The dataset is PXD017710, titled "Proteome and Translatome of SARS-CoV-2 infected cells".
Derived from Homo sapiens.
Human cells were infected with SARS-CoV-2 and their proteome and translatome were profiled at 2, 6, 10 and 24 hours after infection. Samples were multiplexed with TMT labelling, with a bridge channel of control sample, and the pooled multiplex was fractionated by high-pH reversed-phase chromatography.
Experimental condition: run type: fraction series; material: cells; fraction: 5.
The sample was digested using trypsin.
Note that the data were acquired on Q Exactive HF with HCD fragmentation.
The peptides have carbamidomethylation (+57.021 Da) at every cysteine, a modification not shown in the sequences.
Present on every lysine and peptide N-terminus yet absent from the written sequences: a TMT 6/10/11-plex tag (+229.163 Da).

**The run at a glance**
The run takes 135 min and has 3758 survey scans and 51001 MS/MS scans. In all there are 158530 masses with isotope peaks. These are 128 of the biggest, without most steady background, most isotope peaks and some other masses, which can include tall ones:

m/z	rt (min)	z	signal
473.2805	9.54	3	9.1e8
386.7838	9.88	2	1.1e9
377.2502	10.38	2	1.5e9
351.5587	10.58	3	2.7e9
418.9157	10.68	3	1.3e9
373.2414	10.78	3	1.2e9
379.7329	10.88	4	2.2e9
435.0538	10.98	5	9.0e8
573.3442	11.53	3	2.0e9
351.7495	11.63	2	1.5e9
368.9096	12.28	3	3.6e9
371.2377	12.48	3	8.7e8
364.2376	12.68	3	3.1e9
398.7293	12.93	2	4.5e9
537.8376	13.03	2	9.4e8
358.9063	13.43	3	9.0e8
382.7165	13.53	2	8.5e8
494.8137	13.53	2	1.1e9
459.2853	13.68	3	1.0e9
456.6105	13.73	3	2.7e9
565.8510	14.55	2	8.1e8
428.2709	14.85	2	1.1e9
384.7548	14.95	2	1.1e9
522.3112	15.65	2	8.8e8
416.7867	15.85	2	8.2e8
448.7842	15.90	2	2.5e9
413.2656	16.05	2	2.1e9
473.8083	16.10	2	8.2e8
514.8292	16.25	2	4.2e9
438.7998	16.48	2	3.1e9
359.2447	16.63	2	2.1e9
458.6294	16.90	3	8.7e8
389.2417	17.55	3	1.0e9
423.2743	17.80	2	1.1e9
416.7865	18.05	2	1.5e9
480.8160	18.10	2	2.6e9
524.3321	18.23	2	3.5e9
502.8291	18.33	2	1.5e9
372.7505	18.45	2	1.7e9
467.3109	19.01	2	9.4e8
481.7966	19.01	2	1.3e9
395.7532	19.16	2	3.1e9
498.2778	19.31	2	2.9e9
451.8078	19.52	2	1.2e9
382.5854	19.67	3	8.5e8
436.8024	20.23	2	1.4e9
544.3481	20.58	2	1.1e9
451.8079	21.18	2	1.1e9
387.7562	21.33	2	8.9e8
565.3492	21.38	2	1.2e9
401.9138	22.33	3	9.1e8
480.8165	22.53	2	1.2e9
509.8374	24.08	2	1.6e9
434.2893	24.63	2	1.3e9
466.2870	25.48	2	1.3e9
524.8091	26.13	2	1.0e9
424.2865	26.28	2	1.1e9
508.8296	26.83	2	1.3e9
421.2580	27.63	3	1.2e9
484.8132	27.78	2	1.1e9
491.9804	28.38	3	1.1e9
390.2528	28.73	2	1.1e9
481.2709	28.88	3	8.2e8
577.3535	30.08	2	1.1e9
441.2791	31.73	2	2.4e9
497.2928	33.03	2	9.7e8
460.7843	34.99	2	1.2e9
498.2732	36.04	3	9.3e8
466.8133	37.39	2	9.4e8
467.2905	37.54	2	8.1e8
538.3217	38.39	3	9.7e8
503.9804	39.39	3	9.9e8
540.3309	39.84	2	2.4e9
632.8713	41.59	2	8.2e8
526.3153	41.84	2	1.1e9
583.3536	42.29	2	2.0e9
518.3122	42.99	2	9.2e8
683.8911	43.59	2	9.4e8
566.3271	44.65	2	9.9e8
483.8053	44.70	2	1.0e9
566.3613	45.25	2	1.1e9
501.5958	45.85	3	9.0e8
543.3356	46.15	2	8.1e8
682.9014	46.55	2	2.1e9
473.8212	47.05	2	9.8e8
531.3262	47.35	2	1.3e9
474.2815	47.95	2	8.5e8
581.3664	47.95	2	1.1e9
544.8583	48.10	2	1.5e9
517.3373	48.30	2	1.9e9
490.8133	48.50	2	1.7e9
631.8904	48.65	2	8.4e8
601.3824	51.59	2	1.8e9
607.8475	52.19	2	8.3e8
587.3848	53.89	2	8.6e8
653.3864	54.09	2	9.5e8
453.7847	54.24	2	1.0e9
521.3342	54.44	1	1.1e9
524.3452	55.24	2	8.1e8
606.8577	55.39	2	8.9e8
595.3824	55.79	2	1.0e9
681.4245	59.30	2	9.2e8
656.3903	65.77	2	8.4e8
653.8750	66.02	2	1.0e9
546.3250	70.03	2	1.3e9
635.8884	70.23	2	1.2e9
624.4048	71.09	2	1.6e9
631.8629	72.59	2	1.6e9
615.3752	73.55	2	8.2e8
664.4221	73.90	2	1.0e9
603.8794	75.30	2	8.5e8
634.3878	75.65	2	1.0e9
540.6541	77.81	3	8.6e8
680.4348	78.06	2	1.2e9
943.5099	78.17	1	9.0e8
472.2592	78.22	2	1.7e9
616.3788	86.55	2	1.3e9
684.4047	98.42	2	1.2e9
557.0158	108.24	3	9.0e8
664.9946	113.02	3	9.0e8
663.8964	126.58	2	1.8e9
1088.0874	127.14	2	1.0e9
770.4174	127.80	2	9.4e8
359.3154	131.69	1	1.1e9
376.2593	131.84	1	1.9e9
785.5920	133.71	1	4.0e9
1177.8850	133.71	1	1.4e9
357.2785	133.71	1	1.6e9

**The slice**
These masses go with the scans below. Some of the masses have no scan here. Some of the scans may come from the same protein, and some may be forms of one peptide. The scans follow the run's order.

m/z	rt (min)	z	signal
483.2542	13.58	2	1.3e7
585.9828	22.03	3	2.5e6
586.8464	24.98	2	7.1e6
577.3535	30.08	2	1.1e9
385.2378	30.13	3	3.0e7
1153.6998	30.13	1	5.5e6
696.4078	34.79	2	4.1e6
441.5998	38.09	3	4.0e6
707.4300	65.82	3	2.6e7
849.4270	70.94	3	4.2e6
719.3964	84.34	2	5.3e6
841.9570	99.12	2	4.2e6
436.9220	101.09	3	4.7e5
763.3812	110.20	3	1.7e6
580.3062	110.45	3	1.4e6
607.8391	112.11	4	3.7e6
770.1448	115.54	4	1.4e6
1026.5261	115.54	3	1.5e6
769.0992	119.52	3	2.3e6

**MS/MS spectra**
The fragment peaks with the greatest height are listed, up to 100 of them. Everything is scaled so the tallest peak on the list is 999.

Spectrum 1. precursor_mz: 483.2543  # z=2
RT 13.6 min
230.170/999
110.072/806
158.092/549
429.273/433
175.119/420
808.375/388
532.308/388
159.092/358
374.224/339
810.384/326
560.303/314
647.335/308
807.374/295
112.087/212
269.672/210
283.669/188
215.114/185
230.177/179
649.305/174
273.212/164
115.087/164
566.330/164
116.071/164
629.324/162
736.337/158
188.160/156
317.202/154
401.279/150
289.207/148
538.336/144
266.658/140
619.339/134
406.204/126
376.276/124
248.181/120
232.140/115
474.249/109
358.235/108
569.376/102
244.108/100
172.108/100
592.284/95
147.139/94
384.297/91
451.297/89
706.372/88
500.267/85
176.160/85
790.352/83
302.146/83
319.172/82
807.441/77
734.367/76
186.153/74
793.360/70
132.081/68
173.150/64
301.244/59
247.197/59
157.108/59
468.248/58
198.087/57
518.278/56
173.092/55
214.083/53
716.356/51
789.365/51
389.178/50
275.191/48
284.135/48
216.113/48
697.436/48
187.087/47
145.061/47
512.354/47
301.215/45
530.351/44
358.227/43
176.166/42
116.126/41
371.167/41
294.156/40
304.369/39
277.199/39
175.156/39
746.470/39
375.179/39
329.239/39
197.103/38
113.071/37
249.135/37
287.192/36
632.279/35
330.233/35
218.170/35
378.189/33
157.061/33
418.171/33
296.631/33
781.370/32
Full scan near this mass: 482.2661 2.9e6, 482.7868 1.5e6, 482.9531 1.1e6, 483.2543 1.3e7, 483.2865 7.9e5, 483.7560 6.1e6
Annotated peaks:
- 175.119: y1
- 232.140: y2
- 319.172: y3
- 406.204: y4
- 592.284: y5
- 649.305: y6
- 317.202: b1
- 374.224: b2
- 560.303: b3
- 647.335: b4
- 734.367: b5
- 157.108: y1-H2O
- 158.092: y1-NH3
- 215.114: y2-NH3
- 302.146: y3-NH3
- 389.178: y4-NH3
- 632.279: y6-NH3
- 629.324: b4-H2O
- 716.356: b5-H2O
- 289.207: a1
- 532.308: a3
- 619.339: a4
- 706.372: a5
- 474.249: p-H2O 2+
- 418.171: int(GWSS)
- 112.087: immonium R-NH3
- 159.092: immonium W
- 230.170: whole tag
Matches:
1. SGWSSGR 0.99
Source protein: ATP-dependent RNA helicase DDX50 (DDX50, Q9BQ39)

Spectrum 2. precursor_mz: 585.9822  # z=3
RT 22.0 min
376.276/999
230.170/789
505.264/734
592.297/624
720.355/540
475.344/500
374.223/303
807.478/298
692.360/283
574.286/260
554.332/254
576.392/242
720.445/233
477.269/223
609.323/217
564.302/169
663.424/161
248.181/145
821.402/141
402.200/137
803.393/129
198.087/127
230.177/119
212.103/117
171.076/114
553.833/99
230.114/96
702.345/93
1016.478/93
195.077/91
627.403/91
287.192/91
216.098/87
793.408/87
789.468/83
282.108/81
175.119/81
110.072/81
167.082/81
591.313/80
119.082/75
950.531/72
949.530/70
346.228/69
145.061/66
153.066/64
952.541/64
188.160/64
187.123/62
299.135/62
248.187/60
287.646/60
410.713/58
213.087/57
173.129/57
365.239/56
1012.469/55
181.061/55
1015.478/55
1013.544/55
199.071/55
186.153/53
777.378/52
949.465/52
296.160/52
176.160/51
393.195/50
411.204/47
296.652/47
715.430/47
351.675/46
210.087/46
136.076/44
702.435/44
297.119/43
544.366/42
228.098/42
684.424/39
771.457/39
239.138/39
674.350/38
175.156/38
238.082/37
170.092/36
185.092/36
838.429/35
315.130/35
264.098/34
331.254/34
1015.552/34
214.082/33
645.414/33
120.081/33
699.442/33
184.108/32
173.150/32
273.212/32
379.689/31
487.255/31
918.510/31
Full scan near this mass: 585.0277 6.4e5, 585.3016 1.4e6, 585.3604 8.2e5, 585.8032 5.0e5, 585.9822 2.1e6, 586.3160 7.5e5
Annotated peaks:
- 376.276: y1
- 475.344: y2
- 576.392: y3
- 663.424: y4
- 720.445: y5
- 807.478: y6
- 287.192: b1
- 374.223: b2
- 505.264: b3
- 592.297: b4
- 720.355: b5
- 821.402: b6
- 949.465: b7
- 645.414: y4-H2O
- 702.435: y5-H2O
- 789.468: y6-H2O
- 918.510: y7-NH3
- 487.255: b3-H2O
- 574.286: b4-H2O
- 702.345: b5-H2O
- 803.393: b6-H2O
- 346.228: a2
- 477.269: a3
- 564.302: a4
- 692.360: a5
- 793.408: a6
- 145.061: int(SG)
- 198.087: int(SQ-H2O)
- 212.103: int(QT-H2O)
- 216.098: int(SQ)
- 230.114: int(QT)
- 230.170: whole tag
Matches:
1. GSMSQTQSGSTVK 0.99
Source protein: Protease 1 (P15636, Achromobacter lyticus), a common contaminant

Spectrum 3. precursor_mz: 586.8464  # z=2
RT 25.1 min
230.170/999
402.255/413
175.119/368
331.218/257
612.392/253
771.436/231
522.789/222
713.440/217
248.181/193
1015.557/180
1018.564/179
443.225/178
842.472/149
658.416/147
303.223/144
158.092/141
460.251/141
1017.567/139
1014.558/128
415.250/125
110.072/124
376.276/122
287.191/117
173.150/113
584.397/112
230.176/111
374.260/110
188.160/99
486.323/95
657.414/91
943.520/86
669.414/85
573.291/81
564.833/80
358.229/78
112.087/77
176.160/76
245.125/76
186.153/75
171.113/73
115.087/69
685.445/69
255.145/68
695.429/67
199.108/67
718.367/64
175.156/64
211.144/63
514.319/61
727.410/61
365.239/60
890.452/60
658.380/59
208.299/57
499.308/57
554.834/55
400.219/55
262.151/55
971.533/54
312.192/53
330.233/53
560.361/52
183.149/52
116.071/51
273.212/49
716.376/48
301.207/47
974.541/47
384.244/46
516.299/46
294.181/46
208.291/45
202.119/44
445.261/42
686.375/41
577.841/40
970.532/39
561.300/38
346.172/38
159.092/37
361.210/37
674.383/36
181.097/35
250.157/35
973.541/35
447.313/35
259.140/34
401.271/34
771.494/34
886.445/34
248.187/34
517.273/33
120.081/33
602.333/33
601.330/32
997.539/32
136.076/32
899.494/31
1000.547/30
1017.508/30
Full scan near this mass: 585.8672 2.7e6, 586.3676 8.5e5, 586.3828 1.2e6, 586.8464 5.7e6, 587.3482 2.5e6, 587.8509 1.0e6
Annotated peaks:
- 175.119: y1
- 262.151: y2
- 460.251: y4
- 561.300: y5
- 674.383: y6
- 771.436: y7
- 842.472: y8
- 331.218: b1
- 402.255: b2
- 499.308: b3
- 612.392: b4
- 713.440: b5
- 158.092: y1-NH3
- 245.125: y2-NH3
- 346.172: y3-NH3
- 443.225: y4-NH3
- 384.244: b2-H2O
- 695.429: b5-H2O
- 303.223: a1
- 374.260: a2
- 584.397: a4
- 685.445: a5
- 577.841: p-H2O 2+
- 294.181: int(PLT-H2O)
- 312.192: int(PLT)
- 112.087: immonium R-NH3
- 230.170: whole tag
Matches:
1. TAPLTPTSR 0.99
Source protein: Sarcoplasmic/endoplasmic reticulum calcium ATPase 3 (ATP2A3, Q93084)

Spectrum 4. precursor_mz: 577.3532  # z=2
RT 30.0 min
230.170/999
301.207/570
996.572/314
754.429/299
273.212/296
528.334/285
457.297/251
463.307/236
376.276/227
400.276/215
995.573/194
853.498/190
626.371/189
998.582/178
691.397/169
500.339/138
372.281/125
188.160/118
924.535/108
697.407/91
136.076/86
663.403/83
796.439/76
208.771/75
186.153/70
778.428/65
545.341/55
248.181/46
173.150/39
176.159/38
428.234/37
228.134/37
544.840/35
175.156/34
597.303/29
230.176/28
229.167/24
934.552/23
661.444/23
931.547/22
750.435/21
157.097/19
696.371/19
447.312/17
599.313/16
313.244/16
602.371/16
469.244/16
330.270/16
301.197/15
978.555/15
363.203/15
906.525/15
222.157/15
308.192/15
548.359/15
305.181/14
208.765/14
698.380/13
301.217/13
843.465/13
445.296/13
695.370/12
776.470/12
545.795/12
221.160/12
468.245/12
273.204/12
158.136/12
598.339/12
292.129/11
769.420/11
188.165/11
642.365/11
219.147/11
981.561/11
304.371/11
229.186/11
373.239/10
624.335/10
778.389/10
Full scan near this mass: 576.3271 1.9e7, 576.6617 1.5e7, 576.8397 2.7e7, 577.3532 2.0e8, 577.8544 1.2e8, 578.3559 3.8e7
Annotated peaks:
- 376.276: y1
- 463.307: y2
- 626.371: y3
- 697.407: y4
- 754.429: y5
- 853.498: y6
- 301.207: b1
- 400.276: b2
- 457.297: b3
- 528.334: b4
- 691.397: b5
- 778.428: b6
- 445.296: y2-H2O
- 273.212: a1
- 372.281: a2
- 500.339: a4
- 663.403: a5
- 750.435: a6
- 157.097: int(VG)
- 228.134: int(VGA)
- 292.129: int(GAY)
- 136.076: immonium Y
- 230.170: whole tag
Matches:
1. AVGAYSK 0.99
Source protein: Protease 1 (P15636, Achromobacter lyticus), a common contaminant

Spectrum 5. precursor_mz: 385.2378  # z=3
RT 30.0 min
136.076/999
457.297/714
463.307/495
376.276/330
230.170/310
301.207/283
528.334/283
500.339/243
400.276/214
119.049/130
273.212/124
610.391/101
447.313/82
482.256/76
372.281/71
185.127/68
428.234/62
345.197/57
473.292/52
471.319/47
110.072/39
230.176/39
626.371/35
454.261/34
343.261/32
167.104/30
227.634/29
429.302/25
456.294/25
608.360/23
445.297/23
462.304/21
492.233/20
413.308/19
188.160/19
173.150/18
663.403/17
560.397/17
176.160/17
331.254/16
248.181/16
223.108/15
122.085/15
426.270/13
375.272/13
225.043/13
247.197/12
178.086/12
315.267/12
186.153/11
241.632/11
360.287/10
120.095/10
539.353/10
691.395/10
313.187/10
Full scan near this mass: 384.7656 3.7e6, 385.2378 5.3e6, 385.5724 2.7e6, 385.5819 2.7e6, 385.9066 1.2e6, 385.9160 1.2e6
The same neutral mass as scan 4, at another charge and at about the same time. Recurring here: scan 4's b1, b2, b3, b4, b5, y1, y2 and y3.
Annotated peaks:
- 376.276: y1
- 463.307: y2
- 626.371: y3
- 301.207: b1
- 400.276: b2
- 457.297: b3
- 528.334: b4
- 691.395: b5
- 445.297: y2-H2O
- 608.360: y3-H2O
- 273.212: a1
- 372.281: a2
- 429.302: a3
- 500.339: a4
- 663.403: a5
- 136.076: immonium Y
- 230.170: whole tag
Matches:
1. AVGAYSK 0.99
Source protein: Protease 1 (P15636, Achromobacter lyticus), a common contaminant

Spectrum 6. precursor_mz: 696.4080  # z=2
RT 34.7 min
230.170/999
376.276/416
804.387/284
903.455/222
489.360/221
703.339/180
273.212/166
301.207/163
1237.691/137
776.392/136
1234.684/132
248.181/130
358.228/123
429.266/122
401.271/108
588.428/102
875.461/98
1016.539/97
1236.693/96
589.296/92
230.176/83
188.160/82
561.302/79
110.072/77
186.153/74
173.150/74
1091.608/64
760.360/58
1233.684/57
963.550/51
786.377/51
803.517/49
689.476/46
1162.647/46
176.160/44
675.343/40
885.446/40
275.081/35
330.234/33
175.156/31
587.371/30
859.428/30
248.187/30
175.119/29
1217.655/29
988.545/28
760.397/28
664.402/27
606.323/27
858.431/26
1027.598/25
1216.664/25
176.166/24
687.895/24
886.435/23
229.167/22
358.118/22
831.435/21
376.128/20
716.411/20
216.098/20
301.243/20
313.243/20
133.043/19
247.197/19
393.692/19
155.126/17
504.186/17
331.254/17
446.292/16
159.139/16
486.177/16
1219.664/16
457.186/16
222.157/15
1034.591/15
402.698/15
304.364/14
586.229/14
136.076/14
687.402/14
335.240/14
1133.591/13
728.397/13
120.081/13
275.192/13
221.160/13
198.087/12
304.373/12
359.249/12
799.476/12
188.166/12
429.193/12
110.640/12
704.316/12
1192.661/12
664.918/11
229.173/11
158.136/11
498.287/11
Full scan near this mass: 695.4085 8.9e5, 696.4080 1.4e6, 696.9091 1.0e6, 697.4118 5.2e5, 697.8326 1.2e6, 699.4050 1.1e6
Annotated peaks:
- 376.276: y1
- 489.360: y2
- 588.428: y3
- 689.476: y4
- 803.517: y5
- 963.550: y6
- 1034.591: y7
- 1091.608: y8
- 301.207: b1
- 358.228: b2
- 429.266: b3
- 589.296: b4
- 703.339: b5
- 804.387: b6
- 903.455: b7
- 1016.539: b8
- 359.249: y1-NH3
- 786.377: b6-H2O
- 885.446: b7-H2O
- 886.435: b7-NH3
- 273.212: a1
- 330.234: a2
- 401.271: a3
- 561.302: a4
- 675.343: a5
- 776.392: a6
- 875.461: a7
- 988.545: a8
- 687.402: p-H2O 2+
- 687.895: p-NH3 2+
- 198.087: int(NT-H2O)
- 216.098: int(NT)
- 275.081: int(CN)
- 358.118: int(CNT-H2O)
- 376.128: int(CNT)
- 133.043: immonium C(cam)
- 230.170: whole tag
Matches:
1. AGACNTVIK 0.99
Source protein: Sarcoplasmic/endoplasmic reticulum calcium ATPase 3 (ATP2A3, Q93084)

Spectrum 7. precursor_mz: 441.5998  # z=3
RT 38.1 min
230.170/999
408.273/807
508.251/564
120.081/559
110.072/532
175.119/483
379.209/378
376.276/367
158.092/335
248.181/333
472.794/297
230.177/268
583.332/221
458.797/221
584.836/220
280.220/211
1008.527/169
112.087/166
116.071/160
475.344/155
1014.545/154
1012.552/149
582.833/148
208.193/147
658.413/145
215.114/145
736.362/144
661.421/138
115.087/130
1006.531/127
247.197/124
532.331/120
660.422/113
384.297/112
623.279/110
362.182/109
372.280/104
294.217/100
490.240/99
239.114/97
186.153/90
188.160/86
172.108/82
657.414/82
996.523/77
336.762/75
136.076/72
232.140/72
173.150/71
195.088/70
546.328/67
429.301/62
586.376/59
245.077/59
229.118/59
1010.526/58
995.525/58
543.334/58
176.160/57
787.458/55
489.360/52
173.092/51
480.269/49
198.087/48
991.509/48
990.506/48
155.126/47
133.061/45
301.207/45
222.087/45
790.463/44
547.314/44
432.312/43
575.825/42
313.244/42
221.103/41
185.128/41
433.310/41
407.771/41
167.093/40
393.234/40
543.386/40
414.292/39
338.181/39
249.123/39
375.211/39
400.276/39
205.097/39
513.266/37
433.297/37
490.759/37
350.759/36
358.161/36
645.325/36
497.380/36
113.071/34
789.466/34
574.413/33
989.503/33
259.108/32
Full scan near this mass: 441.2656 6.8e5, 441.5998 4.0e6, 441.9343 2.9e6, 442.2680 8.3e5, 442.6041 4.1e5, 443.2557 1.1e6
Annotated peaks:
- 175.119: y1
- 232.140: y2
- 379.209: y3
- 508.251: y4
- 623.279: y5
- 736.362: y6
- 294.217: b1 2+
- 350.759: b2 2+
- 408.273: b3 2+
- 472.794: b4 2+
- 546.328: b5 2+
- 158.092: y1-NH3
- 215.114: y2-NH3
- 362.182: y3-NH3
- 490.240: y4-H2O
- 358.161: int(LDE)
- 112.087: immonium R-NH3
- 120.081: immonium F
- 230.170: whole tag
Matches:
1. KLDEFGR 0.99
Source protein: Sarcoplasmic/endoplasmic reticulum calcium ATPase 3 (ATP2A3, Q93084)

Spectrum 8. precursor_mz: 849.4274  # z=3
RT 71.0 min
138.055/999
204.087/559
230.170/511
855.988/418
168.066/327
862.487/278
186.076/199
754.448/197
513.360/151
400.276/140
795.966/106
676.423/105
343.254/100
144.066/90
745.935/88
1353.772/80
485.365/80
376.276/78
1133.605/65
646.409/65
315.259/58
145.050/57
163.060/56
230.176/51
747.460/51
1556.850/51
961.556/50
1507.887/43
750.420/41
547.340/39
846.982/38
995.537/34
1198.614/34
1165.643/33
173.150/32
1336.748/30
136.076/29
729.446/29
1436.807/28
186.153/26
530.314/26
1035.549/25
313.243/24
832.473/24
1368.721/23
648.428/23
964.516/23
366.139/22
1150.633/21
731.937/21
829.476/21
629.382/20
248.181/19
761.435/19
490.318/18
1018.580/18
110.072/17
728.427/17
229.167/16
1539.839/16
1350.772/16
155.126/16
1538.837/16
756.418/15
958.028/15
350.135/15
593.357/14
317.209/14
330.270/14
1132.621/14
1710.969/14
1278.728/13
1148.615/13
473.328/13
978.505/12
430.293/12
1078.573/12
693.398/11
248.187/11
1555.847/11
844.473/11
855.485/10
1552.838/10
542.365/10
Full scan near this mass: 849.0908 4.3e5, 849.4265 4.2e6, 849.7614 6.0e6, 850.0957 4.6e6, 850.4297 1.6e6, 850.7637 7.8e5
Annotated peaks:
- 376.276: y1
- 490.318: y2
- 547.340: y3
- 646.409: y4
- 761.435: y5
- 832.473: y6
- 995.537: y7
- 1165.643: y9
- 343.254: b1
- 400.276: b2
- 513.360: b3
- 676.423: b4
- 747.460: b5
- 862.487: b6
- 961.556: b7
- 1018.580: b8
- 1132.621: b9
- 530.314: y3-NH3
- 629.382: y4-NH3
- 978.505: y7-NH3
- 1148.615: y9-NH3
- 729.446: b5-H2O
- 844.473: b6-H2O
- 315.259: a1
- 485.365: a3
- 648.428: a4
- 138.055: HexNAc fragment oxonium
- 144.066: HexNAc fragment oxonium
- 168.066: HexNAc-2H2O oxonium
- 186.076: HexNAc-H2O oxonium
- 204.087: HexNAc oxonium
- 366.139: HexHexNAc oxonium
- 754.448: Y0 2+
- 855.988: Y1 2+
- 1507.887: Y0
- 1710.969: Y1
- 350.135: int(YAD)
- 136.076: immonium Y
- 230.170: whole tag
Matches:
1. LGIYADVGNK plus an N-glycan near 1038 Da; its composition is open 0.90
Source protein: Alpha-galactosidase A (GLA, P06280)

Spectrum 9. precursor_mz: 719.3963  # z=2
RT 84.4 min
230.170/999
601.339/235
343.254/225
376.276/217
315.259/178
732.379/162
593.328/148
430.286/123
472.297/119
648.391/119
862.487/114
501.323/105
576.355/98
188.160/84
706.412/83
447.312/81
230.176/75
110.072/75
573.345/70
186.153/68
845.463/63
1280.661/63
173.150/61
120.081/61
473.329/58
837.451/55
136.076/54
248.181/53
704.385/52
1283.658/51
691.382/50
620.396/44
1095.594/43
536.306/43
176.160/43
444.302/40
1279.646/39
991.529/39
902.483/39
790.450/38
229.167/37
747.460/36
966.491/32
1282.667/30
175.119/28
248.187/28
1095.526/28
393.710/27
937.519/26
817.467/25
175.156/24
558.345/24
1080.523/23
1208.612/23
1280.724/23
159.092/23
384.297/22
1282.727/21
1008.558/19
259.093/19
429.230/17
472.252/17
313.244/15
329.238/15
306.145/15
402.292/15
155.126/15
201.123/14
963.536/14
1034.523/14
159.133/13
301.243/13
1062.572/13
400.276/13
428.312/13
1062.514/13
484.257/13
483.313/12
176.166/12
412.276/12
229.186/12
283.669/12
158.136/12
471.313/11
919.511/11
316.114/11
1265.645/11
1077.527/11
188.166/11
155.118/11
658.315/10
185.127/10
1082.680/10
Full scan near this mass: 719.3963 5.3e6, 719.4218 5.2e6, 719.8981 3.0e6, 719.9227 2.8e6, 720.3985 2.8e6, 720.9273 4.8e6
Annotated peaks:
- 376.276: y1
- 536.306: y2
- 593.328: y3
- 706.412: y4
- 837.451: y5
- 966.491: y6
- 343.254: b1
- 472.297: b2
- 601.339: b3
- 732.379: b4
- 845.463: b5
- 902.483: b6
- 1062.514: b7
- 1077.527: y7-H2O
- 315.259: a1
- 444.302: a2
- 573.345: a3
- 704.385: a4
- 817.467: a5
- 1034.523: a7
- 230.170: whole tag
Matches:
1. LEEMLGCK 0.99
Source protein: Dihydroxyacetone phosphate acyltransferase (GNPAT, O15228)
Probable co-eluting peptide: LSAFVDEAK (2+, m/z 719.42): b2 430.286, y2 447.312, b3 501.323, y3 576.355, b4 648.391, y4 691.382, b5 747.460, y5 790.450, b6 862.487, y6 937.519, b7 991.529, y7 1008.558, b8 1062.572, y8 1095.594

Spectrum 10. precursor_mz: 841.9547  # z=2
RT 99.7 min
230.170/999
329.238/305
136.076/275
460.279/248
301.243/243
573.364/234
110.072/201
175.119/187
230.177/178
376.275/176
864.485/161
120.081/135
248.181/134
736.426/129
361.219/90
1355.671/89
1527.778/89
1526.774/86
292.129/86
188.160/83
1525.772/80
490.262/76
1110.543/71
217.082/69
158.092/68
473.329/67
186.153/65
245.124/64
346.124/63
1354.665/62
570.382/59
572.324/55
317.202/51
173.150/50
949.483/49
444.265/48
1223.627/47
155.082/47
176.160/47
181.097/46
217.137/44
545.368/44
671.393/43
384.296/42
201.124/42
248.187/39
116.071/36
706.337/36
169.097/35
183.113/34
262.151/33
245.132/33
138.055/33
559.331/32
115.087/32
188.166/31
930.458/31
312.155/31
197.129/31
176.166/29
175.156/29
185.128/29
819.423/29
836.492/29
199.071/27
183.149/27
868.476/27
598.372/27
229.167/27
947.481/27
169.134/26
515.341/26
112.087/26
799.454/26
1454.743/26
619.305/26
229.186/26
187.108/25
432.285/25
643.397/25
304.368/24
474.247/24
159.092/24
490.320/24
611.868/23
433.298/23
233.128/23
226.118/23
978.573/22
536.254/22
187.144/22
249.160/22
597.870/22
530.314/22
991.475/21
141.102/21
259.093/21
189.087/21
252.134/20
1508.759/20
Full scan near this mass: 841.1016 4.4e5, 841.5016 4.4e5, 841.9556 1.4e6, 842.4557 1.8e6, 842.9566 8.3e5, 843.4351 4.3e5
Annotated peaks:
- 175.119: y1
- 262.151: y2
- 361.219: y3
- 490.262: y4
- 619.305: y5
- 706.337: y6
- 819.423: y7
- 947.481: y8
- 474.247: y8 2+
- 1110.543: y9
- 1223.627: y10
- 1354.665: y11
- 329.238: b1
- 460.279: b2
- 573.364: b3
- 736.426: b4
- 864.485: b5
- 158.092: y1-NH3
- 245.124: y2-NH3
- 930.458: y8-NH3
- 301.243: a1
- 432.285: a2
- 545.368: a3
- 836.492: a5
- 346.124: int(SEE)
- 536.254: int(MLYQ)
- 112.087: immonium R-NH3
- 136.076: immonium Y
- 230.170: whole tag
- 1355.671: y11 13C
Matches:
1. VMLYQISEEVSR 0.99
Source protein: Caspase-8 (CASP8, Q14790)

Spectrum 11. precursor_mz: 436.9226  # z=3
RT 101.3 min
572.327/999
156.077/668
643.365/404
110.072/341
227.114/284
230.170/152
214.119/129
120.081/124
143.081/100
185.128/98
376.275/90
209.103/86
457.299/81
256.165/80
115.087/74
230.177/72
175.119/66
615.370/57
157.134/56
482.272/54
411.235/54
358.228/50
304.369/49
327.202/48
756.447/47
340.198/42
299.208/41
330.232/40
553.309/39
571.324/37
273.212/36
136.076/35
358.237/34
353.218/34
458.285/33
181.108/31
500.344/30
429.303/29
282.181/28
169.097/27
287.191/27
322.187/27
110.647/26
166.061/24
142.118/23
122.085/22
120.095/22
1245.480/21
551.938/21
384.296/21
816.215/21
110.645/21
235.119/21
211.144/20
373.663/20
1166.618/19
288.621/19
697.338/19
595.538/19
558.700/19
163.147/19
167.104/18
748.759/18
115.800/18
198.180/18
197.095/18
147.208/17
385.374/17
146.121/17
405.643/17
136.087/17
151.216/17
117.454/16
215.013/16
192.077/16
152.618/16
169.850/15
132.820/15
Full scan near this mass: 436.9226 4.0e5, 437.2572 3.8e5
Annotated peaks:
- 156.077: y1
- 227.114: y2
- 340.198: y3
- 411.235: y4
- 482.272: y5
- 553.309: y6
- 287.191: b1
- 358.228: b2
- 457.299: b3
- 572.327: b4
- 643.365: b5
- 756.447: b6
- 209.103: y2-H2O
- 322.187: y3-H2O
- 330.232: a2
- 429.303: a3
- 615.370: a5
- 115.087: int(AA-CO)
- 143.081: int(AA)
- 157.134: int(AL-CO)
- 185.128: int(AL)
- 214.119: int(AAA)
- 256.165: int(ALA)
- 327.202: int(ALAA)
- 110.072: immonium H
- 230.170: whole tag
Matches:
1. GAVDALAAALAH 0.99
Source protein: ATP-dependent RNA helicase DDX50 (DDX50, Q9BQ39)

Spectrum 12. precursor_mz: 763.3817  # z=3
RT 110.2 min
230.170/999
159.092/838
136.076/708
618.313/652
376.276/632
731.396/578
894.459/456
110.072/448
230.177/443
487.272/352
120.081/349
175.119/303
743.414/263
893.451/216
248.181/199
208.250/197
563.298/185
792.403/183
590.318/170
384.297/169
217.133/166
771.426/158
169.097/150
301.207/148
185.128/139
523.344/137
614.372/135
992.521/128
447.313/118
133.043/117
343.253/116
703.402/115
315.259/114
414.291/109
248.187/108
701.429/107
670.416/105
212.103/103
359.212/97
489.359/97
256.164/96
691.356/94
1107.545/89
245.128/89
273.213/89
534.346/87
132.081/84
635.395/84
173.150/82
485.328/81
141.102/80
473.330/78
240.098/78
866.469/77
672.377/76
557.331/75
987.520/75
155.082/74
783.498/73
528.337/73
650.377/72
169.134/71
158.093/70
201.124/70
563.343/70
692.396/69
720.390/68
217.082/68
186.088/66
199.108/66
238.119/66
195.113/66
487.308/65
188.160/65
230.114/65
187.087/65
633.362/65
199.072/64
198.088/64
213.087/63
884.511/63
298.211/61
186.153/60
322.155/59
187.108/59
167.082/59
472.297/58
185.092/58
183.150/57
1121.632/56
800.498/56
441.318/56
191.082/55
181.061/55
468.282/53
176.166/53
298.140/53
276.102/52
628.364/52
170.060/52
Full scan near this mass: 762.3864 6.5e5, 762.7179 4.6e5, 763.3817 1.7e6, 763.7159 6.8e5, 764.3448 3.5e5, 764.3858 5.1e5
Annotated peaks:
- 175.119: y1
- 563.298: y5
- 691.356: y6
- 792.403: y7
- 893.451: y8
- 992.521: y9
- 1107.545: y10
- 359.212: b1
- 487.272: b2
- 618.313: b3
- 731.396: b4
- 894.459: b5
- 158.093: y1-NH3
- 245.128: y4-NH3 2+
- 590.318: a3
- 703.402: a4
- 866.469: a5
- 276.102: int(GSM)
- 136.076: immonium Y
- 159.092: immonium W
- 230.170: whole tag
Matches:
1. EQMIYWTDVTTQGSMIR 0.99
Source protein: Prolow-density lipoprotein receptor-related protein 1 (LRP1, Q07954)

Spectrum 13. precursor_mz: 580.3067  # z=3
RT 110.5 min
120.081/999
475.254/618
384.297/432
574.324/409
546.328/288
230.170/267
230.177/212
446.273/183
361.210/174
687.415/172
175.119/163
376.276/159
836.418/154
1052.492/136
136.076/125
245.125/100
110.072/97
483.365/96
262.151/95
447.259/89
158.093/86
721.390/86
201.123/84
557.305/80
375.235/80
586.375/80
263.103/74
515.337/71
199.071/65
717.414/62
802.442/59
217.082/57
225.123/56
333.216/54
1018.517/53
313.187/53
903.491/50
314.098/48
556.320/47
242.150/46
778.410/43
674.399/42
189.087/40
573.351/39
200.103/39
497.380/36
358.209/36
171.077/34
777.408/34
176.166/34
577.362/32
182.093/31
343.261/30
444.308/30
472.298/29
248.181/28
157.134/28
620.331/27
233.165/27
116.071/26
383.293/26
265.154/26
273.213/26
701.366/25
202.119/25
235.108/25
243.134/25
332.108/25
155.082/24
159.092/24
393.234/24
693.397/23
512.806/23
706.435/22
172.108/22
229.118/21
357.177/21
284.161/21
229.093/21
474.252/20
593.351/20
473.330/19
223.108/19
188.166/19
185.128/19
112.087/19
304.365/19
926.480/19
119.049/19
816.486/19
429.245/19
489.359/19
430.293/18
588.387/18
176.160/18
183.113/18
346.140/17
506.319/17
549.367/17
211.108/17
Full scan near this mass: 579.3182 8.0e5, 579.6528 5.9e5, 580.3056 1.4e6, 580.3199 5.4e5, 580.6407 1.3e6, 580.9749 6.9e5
Annotated peaks:
- 175.119: y1
- 262.151: y2
- 375.235: y3
- 446.273: y4
- 687.415: y6
- 802.442: y7
- 903.491: y8
- 1018.517: y9
- 361.210: b1
- 475.254: b2
- 574.324: b3
- 721.390: b4
- 836.418: b5
- 1052.492: b7
- 158.093: y1-NH3
- 245.125: y2-NH3
- 358.209: y3-NH3
- 429.245: y4-NH3
- 333.216: a1
- 447.259: a2
- 546.328: a3
- 693.397: a4
- 157.134: int(AL-CO)
- 172.108: int(QA-CO)
- 183.113: int(LS-H2O)
- 185.128: int(AL)
- 189.087: int(DT-CO)
- 199.071: int(DT-H2O)
- 200.103: int(QA)
- 201.123: int(LS)
- 217.082: int(DT)
- 229.118: int(DL)
- 235.108: int(FD-CO)
- 242.150: int(LQ)
- 263.103: int(FD)
- 313.187: int(LQA)
- 314.098: int(DTD-H2O)
- 332.108: int(DTD)
- 357.177: int(DLQ)
- 112.087: immonium R-NH3
- 120.081: immonium F
- 230.170: whole tag
Matches:
1. MNVFDTDLQALSR 0.99
Source protein: Sarcoplasmic/endoplasmic reticulum calcium ATPase 3 (ATP2A3, Q93084)

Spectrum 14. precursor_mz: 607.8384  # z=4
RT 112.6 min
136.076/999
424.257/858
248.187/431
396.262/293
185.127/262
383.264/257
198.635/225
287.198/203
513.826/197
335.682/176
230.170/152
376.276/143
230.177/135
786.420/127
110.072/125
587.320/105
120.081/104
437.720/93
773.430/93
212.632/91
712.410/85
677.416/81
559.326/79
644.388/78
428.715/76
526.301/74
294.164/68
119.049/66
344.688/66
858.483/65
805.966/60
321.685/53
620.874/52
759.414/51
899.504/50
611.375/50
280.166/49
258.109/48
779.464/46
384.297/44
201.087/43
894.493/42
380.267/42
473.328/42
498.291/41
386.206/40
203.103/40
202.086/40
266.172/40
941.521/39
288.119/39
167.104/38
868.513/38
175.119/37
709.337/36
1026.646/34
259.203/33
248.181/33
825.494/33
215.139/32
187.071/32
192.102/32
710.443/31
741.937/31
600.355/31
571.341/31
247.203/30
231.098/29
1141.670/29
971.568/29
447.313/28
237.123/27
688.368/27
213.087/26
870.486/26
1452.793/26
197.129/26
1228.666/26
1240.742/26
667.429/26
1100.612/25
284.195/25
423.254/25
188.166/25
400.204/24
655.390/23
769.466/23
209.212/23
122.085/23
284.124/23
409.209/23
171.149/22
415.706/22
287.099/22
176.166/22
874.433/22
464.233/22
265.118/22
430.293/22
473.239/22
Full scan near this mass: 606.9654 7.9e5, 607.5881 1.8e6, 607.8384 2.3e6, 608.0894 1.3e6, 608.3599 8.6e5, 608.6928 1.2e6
Annotated peaks: no ion series assigned
Matches: not identified

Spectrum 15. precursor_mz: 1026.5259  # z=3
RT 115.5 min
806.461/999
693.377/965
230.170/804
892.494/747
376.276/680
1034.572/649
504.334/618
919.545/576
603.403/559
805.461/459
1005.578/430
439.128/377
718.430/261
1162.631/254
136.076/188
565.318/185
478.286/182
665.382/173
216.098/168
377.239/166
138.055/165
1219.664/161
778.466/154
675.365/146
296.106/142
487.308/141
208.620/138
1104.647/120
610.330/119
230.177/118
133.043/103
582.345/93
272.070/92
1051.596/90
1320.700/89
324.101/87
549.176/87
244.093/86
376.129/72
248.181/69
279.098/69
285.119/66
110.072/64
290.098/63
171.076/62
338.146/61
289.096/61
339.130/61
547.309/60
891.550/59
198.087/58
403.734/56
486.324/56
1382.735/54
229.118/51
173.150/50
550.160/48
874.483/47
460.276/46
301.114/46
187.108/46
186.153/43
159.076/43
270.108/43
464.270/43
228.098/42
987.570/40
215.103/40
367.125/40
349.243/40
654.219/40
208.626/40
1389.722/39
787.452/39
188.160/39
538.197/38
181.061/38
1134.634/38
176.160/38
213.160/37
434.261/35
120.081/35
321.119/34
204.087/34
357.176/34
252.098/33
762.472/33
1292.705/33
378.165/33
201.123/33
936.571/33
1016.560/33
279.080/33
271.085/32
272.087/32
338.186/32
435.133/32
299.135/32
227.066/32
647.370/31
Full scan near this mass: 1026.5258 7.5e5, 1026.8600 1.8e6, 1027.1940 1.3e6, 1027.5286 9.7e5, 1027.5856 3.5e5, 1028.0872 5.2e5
Annotated peaks:
- 376.276: y1
- 504.334: y2
- 603.403: y3
- 718.430: y4
- 805.461: y5
- 892.494: y6
- 1005.578: y7
- 1104.647: y8
- 1382.735: y10
- 377.239: b1
- 478.286: b2
- 565.318: b3
- 693.377: b4
- 806.461: b5
- 919.545: b6
- 1034.572: b7
- 1162.631: b8
- 1320.700: b10
- 486.324: y2-H2O
- 487.308: y2-NH3
- 787.452: y5-H2O
- 874.483: y6-H2O
- 987.570: y7-H2O
- 460.276: b2-H2O
- 547.309: b3-H2O
- 675.365: b4-H2O
- 1016.560: b7-H2O
- 1389.722: b11-H2O
- 349.243: a1
- 665.382: a4
- 778.466: a5
- 891.550: a6
- 1134.634: a8
- 1292.705: a10
- 159.076: int(GT)
- 187.108: int(DV-CO)
- 198.087: int(SQ-H2O)
- 201.123: int(LS)
- 213.160: int(VL)
- 215.103: int(DV)
- 216.098: int(SQ)
- 229.118: int(LD)
- 244.093: int(DQ)
- 272.087: int(SSD-H2O)
- 279.098: int(YD)
- 289.096: int(QC)
- 290.098: int(SSD)
- 296.106: int(CY-CO)
- 301.114: int(DQG)
- 324.101: int(CY)
- 357.176: int(LDQ)
- 376.129: int(SQC)
- 378.165: int(YDV)
- 439.128: int(CYD)
- 538.197: int(CYDV)
- 120.081: immonium F
- 133.043: immonium C(cam)
- 136.076: immonium Y
- 230.170: whole tag
Matches:
1. FTSQLLDQGTSQCYDVLSSDVQK 0.99
Source protein: Dihydroxyacetone phosphate acyltransferase (GNPAT, O15228)

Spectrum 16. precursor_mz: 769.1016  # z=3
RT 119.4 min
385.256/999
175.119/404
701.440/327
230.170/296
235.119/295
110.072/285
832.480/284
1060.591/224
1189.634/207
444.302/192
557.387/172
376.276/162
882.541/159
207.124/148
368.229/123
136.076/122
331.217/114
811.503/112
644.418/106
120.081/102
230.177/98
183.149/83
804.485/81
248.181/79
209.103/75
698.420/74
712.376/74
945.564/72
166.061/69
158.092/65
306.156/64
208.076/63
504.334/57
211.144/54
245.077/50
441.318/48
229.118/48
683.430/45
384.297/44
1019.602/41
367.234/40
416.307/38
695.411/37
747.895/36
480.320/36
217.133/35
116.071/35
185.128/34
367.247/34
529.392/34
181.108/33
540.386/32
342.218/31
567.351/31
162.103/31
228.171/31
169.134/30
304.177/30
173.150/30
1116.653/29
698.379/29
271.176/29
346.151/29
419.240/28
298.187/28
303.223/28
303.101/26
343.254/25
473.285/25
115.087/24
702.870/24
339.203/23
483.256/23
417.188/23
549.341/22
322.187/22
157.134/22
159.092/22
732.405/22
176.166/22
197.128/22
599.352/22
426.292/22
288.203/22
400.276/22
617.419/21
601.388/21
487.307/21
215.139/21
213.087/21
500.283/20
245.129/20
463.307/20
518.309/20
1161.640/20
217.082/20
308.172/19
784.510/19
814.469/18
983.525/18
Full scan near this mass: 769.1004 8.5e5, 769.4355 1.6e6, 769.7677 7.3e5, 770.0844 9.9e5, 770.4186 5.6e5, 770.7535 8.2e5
Annotated peaks:
- 175.119: y1
- 288.203: y2
- 385.256: y3
- 500.283: y4
- 599.352: y5
- 698.420: y6
- 811.503: y7
- 882.541: y8
- 1019.602: y9
- 1116.653: y10
- 331.217: b1
- 444.302: b2
- 557.387: b3
- 644.418: b4
- 701.440: b5
- 832.480: b6
- 945.564: b7
- 1060.591: b8
- 1189.634: b9
- 712.376: b11 2+
- 747.895: b12 2+
- 158.092: y1-NH3
- 271.176: y2-NH3
- 367.247: y3-H2O
- 368.229: y3-NH3
- 483.256: y4-NH3
- 426.292: b2-H2O
- 683.430: b5-H2O
- 814.469: b6-H2O
- 303.223: a1
- 416.307: a2
- 529.392: a3
- 804.485: a6
- 1161.640: a9
- 157.134: int(AI-CO)
- 181.108: int(HA-CO)
- 183.149: int(PL-CO)
- 185.128: int(AI)
- 207.124: int(PH-CO)
- 209.103: int(HA)
- 211.144: int(PL)
- 213.087: int(DP)
- 217.082: int(DE-CO)
- 229.118: int(ID)
- 235.119: int(PH)
- 245.077: int(DE)
- 306.156: int(PHA)
- 322.187: int(HAI)
- 419.240: int(PHAI)
- 518.309: int(PHAIV)
- 110.072: immonium H
- 230.170: whole tag
Matches:
1. TLISGMIDEPHAIVVDPLR 0.99
Source protein: Prolow-density lipoprotein receptor-related protein 1 (LRP1, Q07954)

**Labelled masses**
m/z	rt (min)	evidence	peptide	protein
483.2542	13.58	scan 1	SGWSSGR	DDX50
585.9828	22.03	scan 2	GSMSQTQSGSTVK	Protease 1 (P15636) of Achromobacter lyticus, a contaminant
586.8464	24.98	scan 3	TAPLTPTSR	ATP2A3
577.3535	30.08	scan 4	AVGAYSK	Protease 1 (P15636) of Achromobacter lyticus, a contaminant
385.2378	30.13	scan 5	AVGAYSK	Protease 1 (P15636) of Achromobacter lyticus, a contaminant
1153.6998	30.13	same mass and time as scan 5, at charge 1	AVGAYSK	Protease 1 (P15636) of Achromobacter lyticus, a contaminant
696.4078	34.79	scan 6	AGACNTVIK	ATP2A3
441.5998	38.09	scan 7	KLDEFGR	ATP2A3
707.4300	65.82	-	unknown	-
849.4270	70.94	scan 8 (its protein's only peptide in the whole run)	LGIYADVGNK carrying about 1038 Da of N-glycan of unsettled composition	GLA (rests on one peptide)
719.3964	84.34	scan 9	LEEMLGCK	GNPAT
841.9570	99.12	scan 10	VMLYQISEEVSR	CASP8
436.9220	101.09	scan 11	GAVDALAAALAH	DDX50
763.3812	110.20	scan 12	EQMIYWTDVTTQGSMIR	LRP1
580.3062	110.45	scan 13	MNVFDTDLQALSR	ATP2A3
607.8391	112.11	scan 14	unknown	-
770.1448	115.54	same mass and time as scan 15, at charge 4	FTSQLLDQGTSQCYDVLSSDVQK	GNPAT
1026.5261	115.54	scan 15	FTSQLLDQGTSQCYDVLSSDVQK	GNPAT
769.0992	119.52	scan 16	TLISGMIDEPHAIVVDPLR	LRP1

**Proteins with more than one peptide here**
- Scans 1 and 11: 2 peptides of ATP-dependent RNA helicase DDX50 (DDX50, Q9BQ39). These scans cover residues 557-568 and 680-686 of its 737 residues.
- Scans 2, 4 and 5: 2 peptides of Protease 1 (P15636, Achromobacter lyticus), a common contaminant. These scans cover residues 229-235 and 299-311 of its 653 residues.
- Scans 3, 6, 7 and 13: 4 peptides of Sarcoplasmic/endoplasmic reticulum calcium ATPase 3 (ATP2A3, Q93084). These scans cover residues 252-258, 452-464, 468-476 and 534-542 of its 999 residues.
- Scans 9 and 15: 2 peptides of Dihydroxyacetone phosphate acyltransferase (GNPAT, O15228). These scans cover residues 607-629 and 662-669 of its 680 residues.
- Scans 12 and 16: 2 peptides of Prolow-density lipoprotein receptor-related protein 1 (LRP1, Q07954). These scans cover residues 3068-3084 and 3994-4012 of its 4544 residues.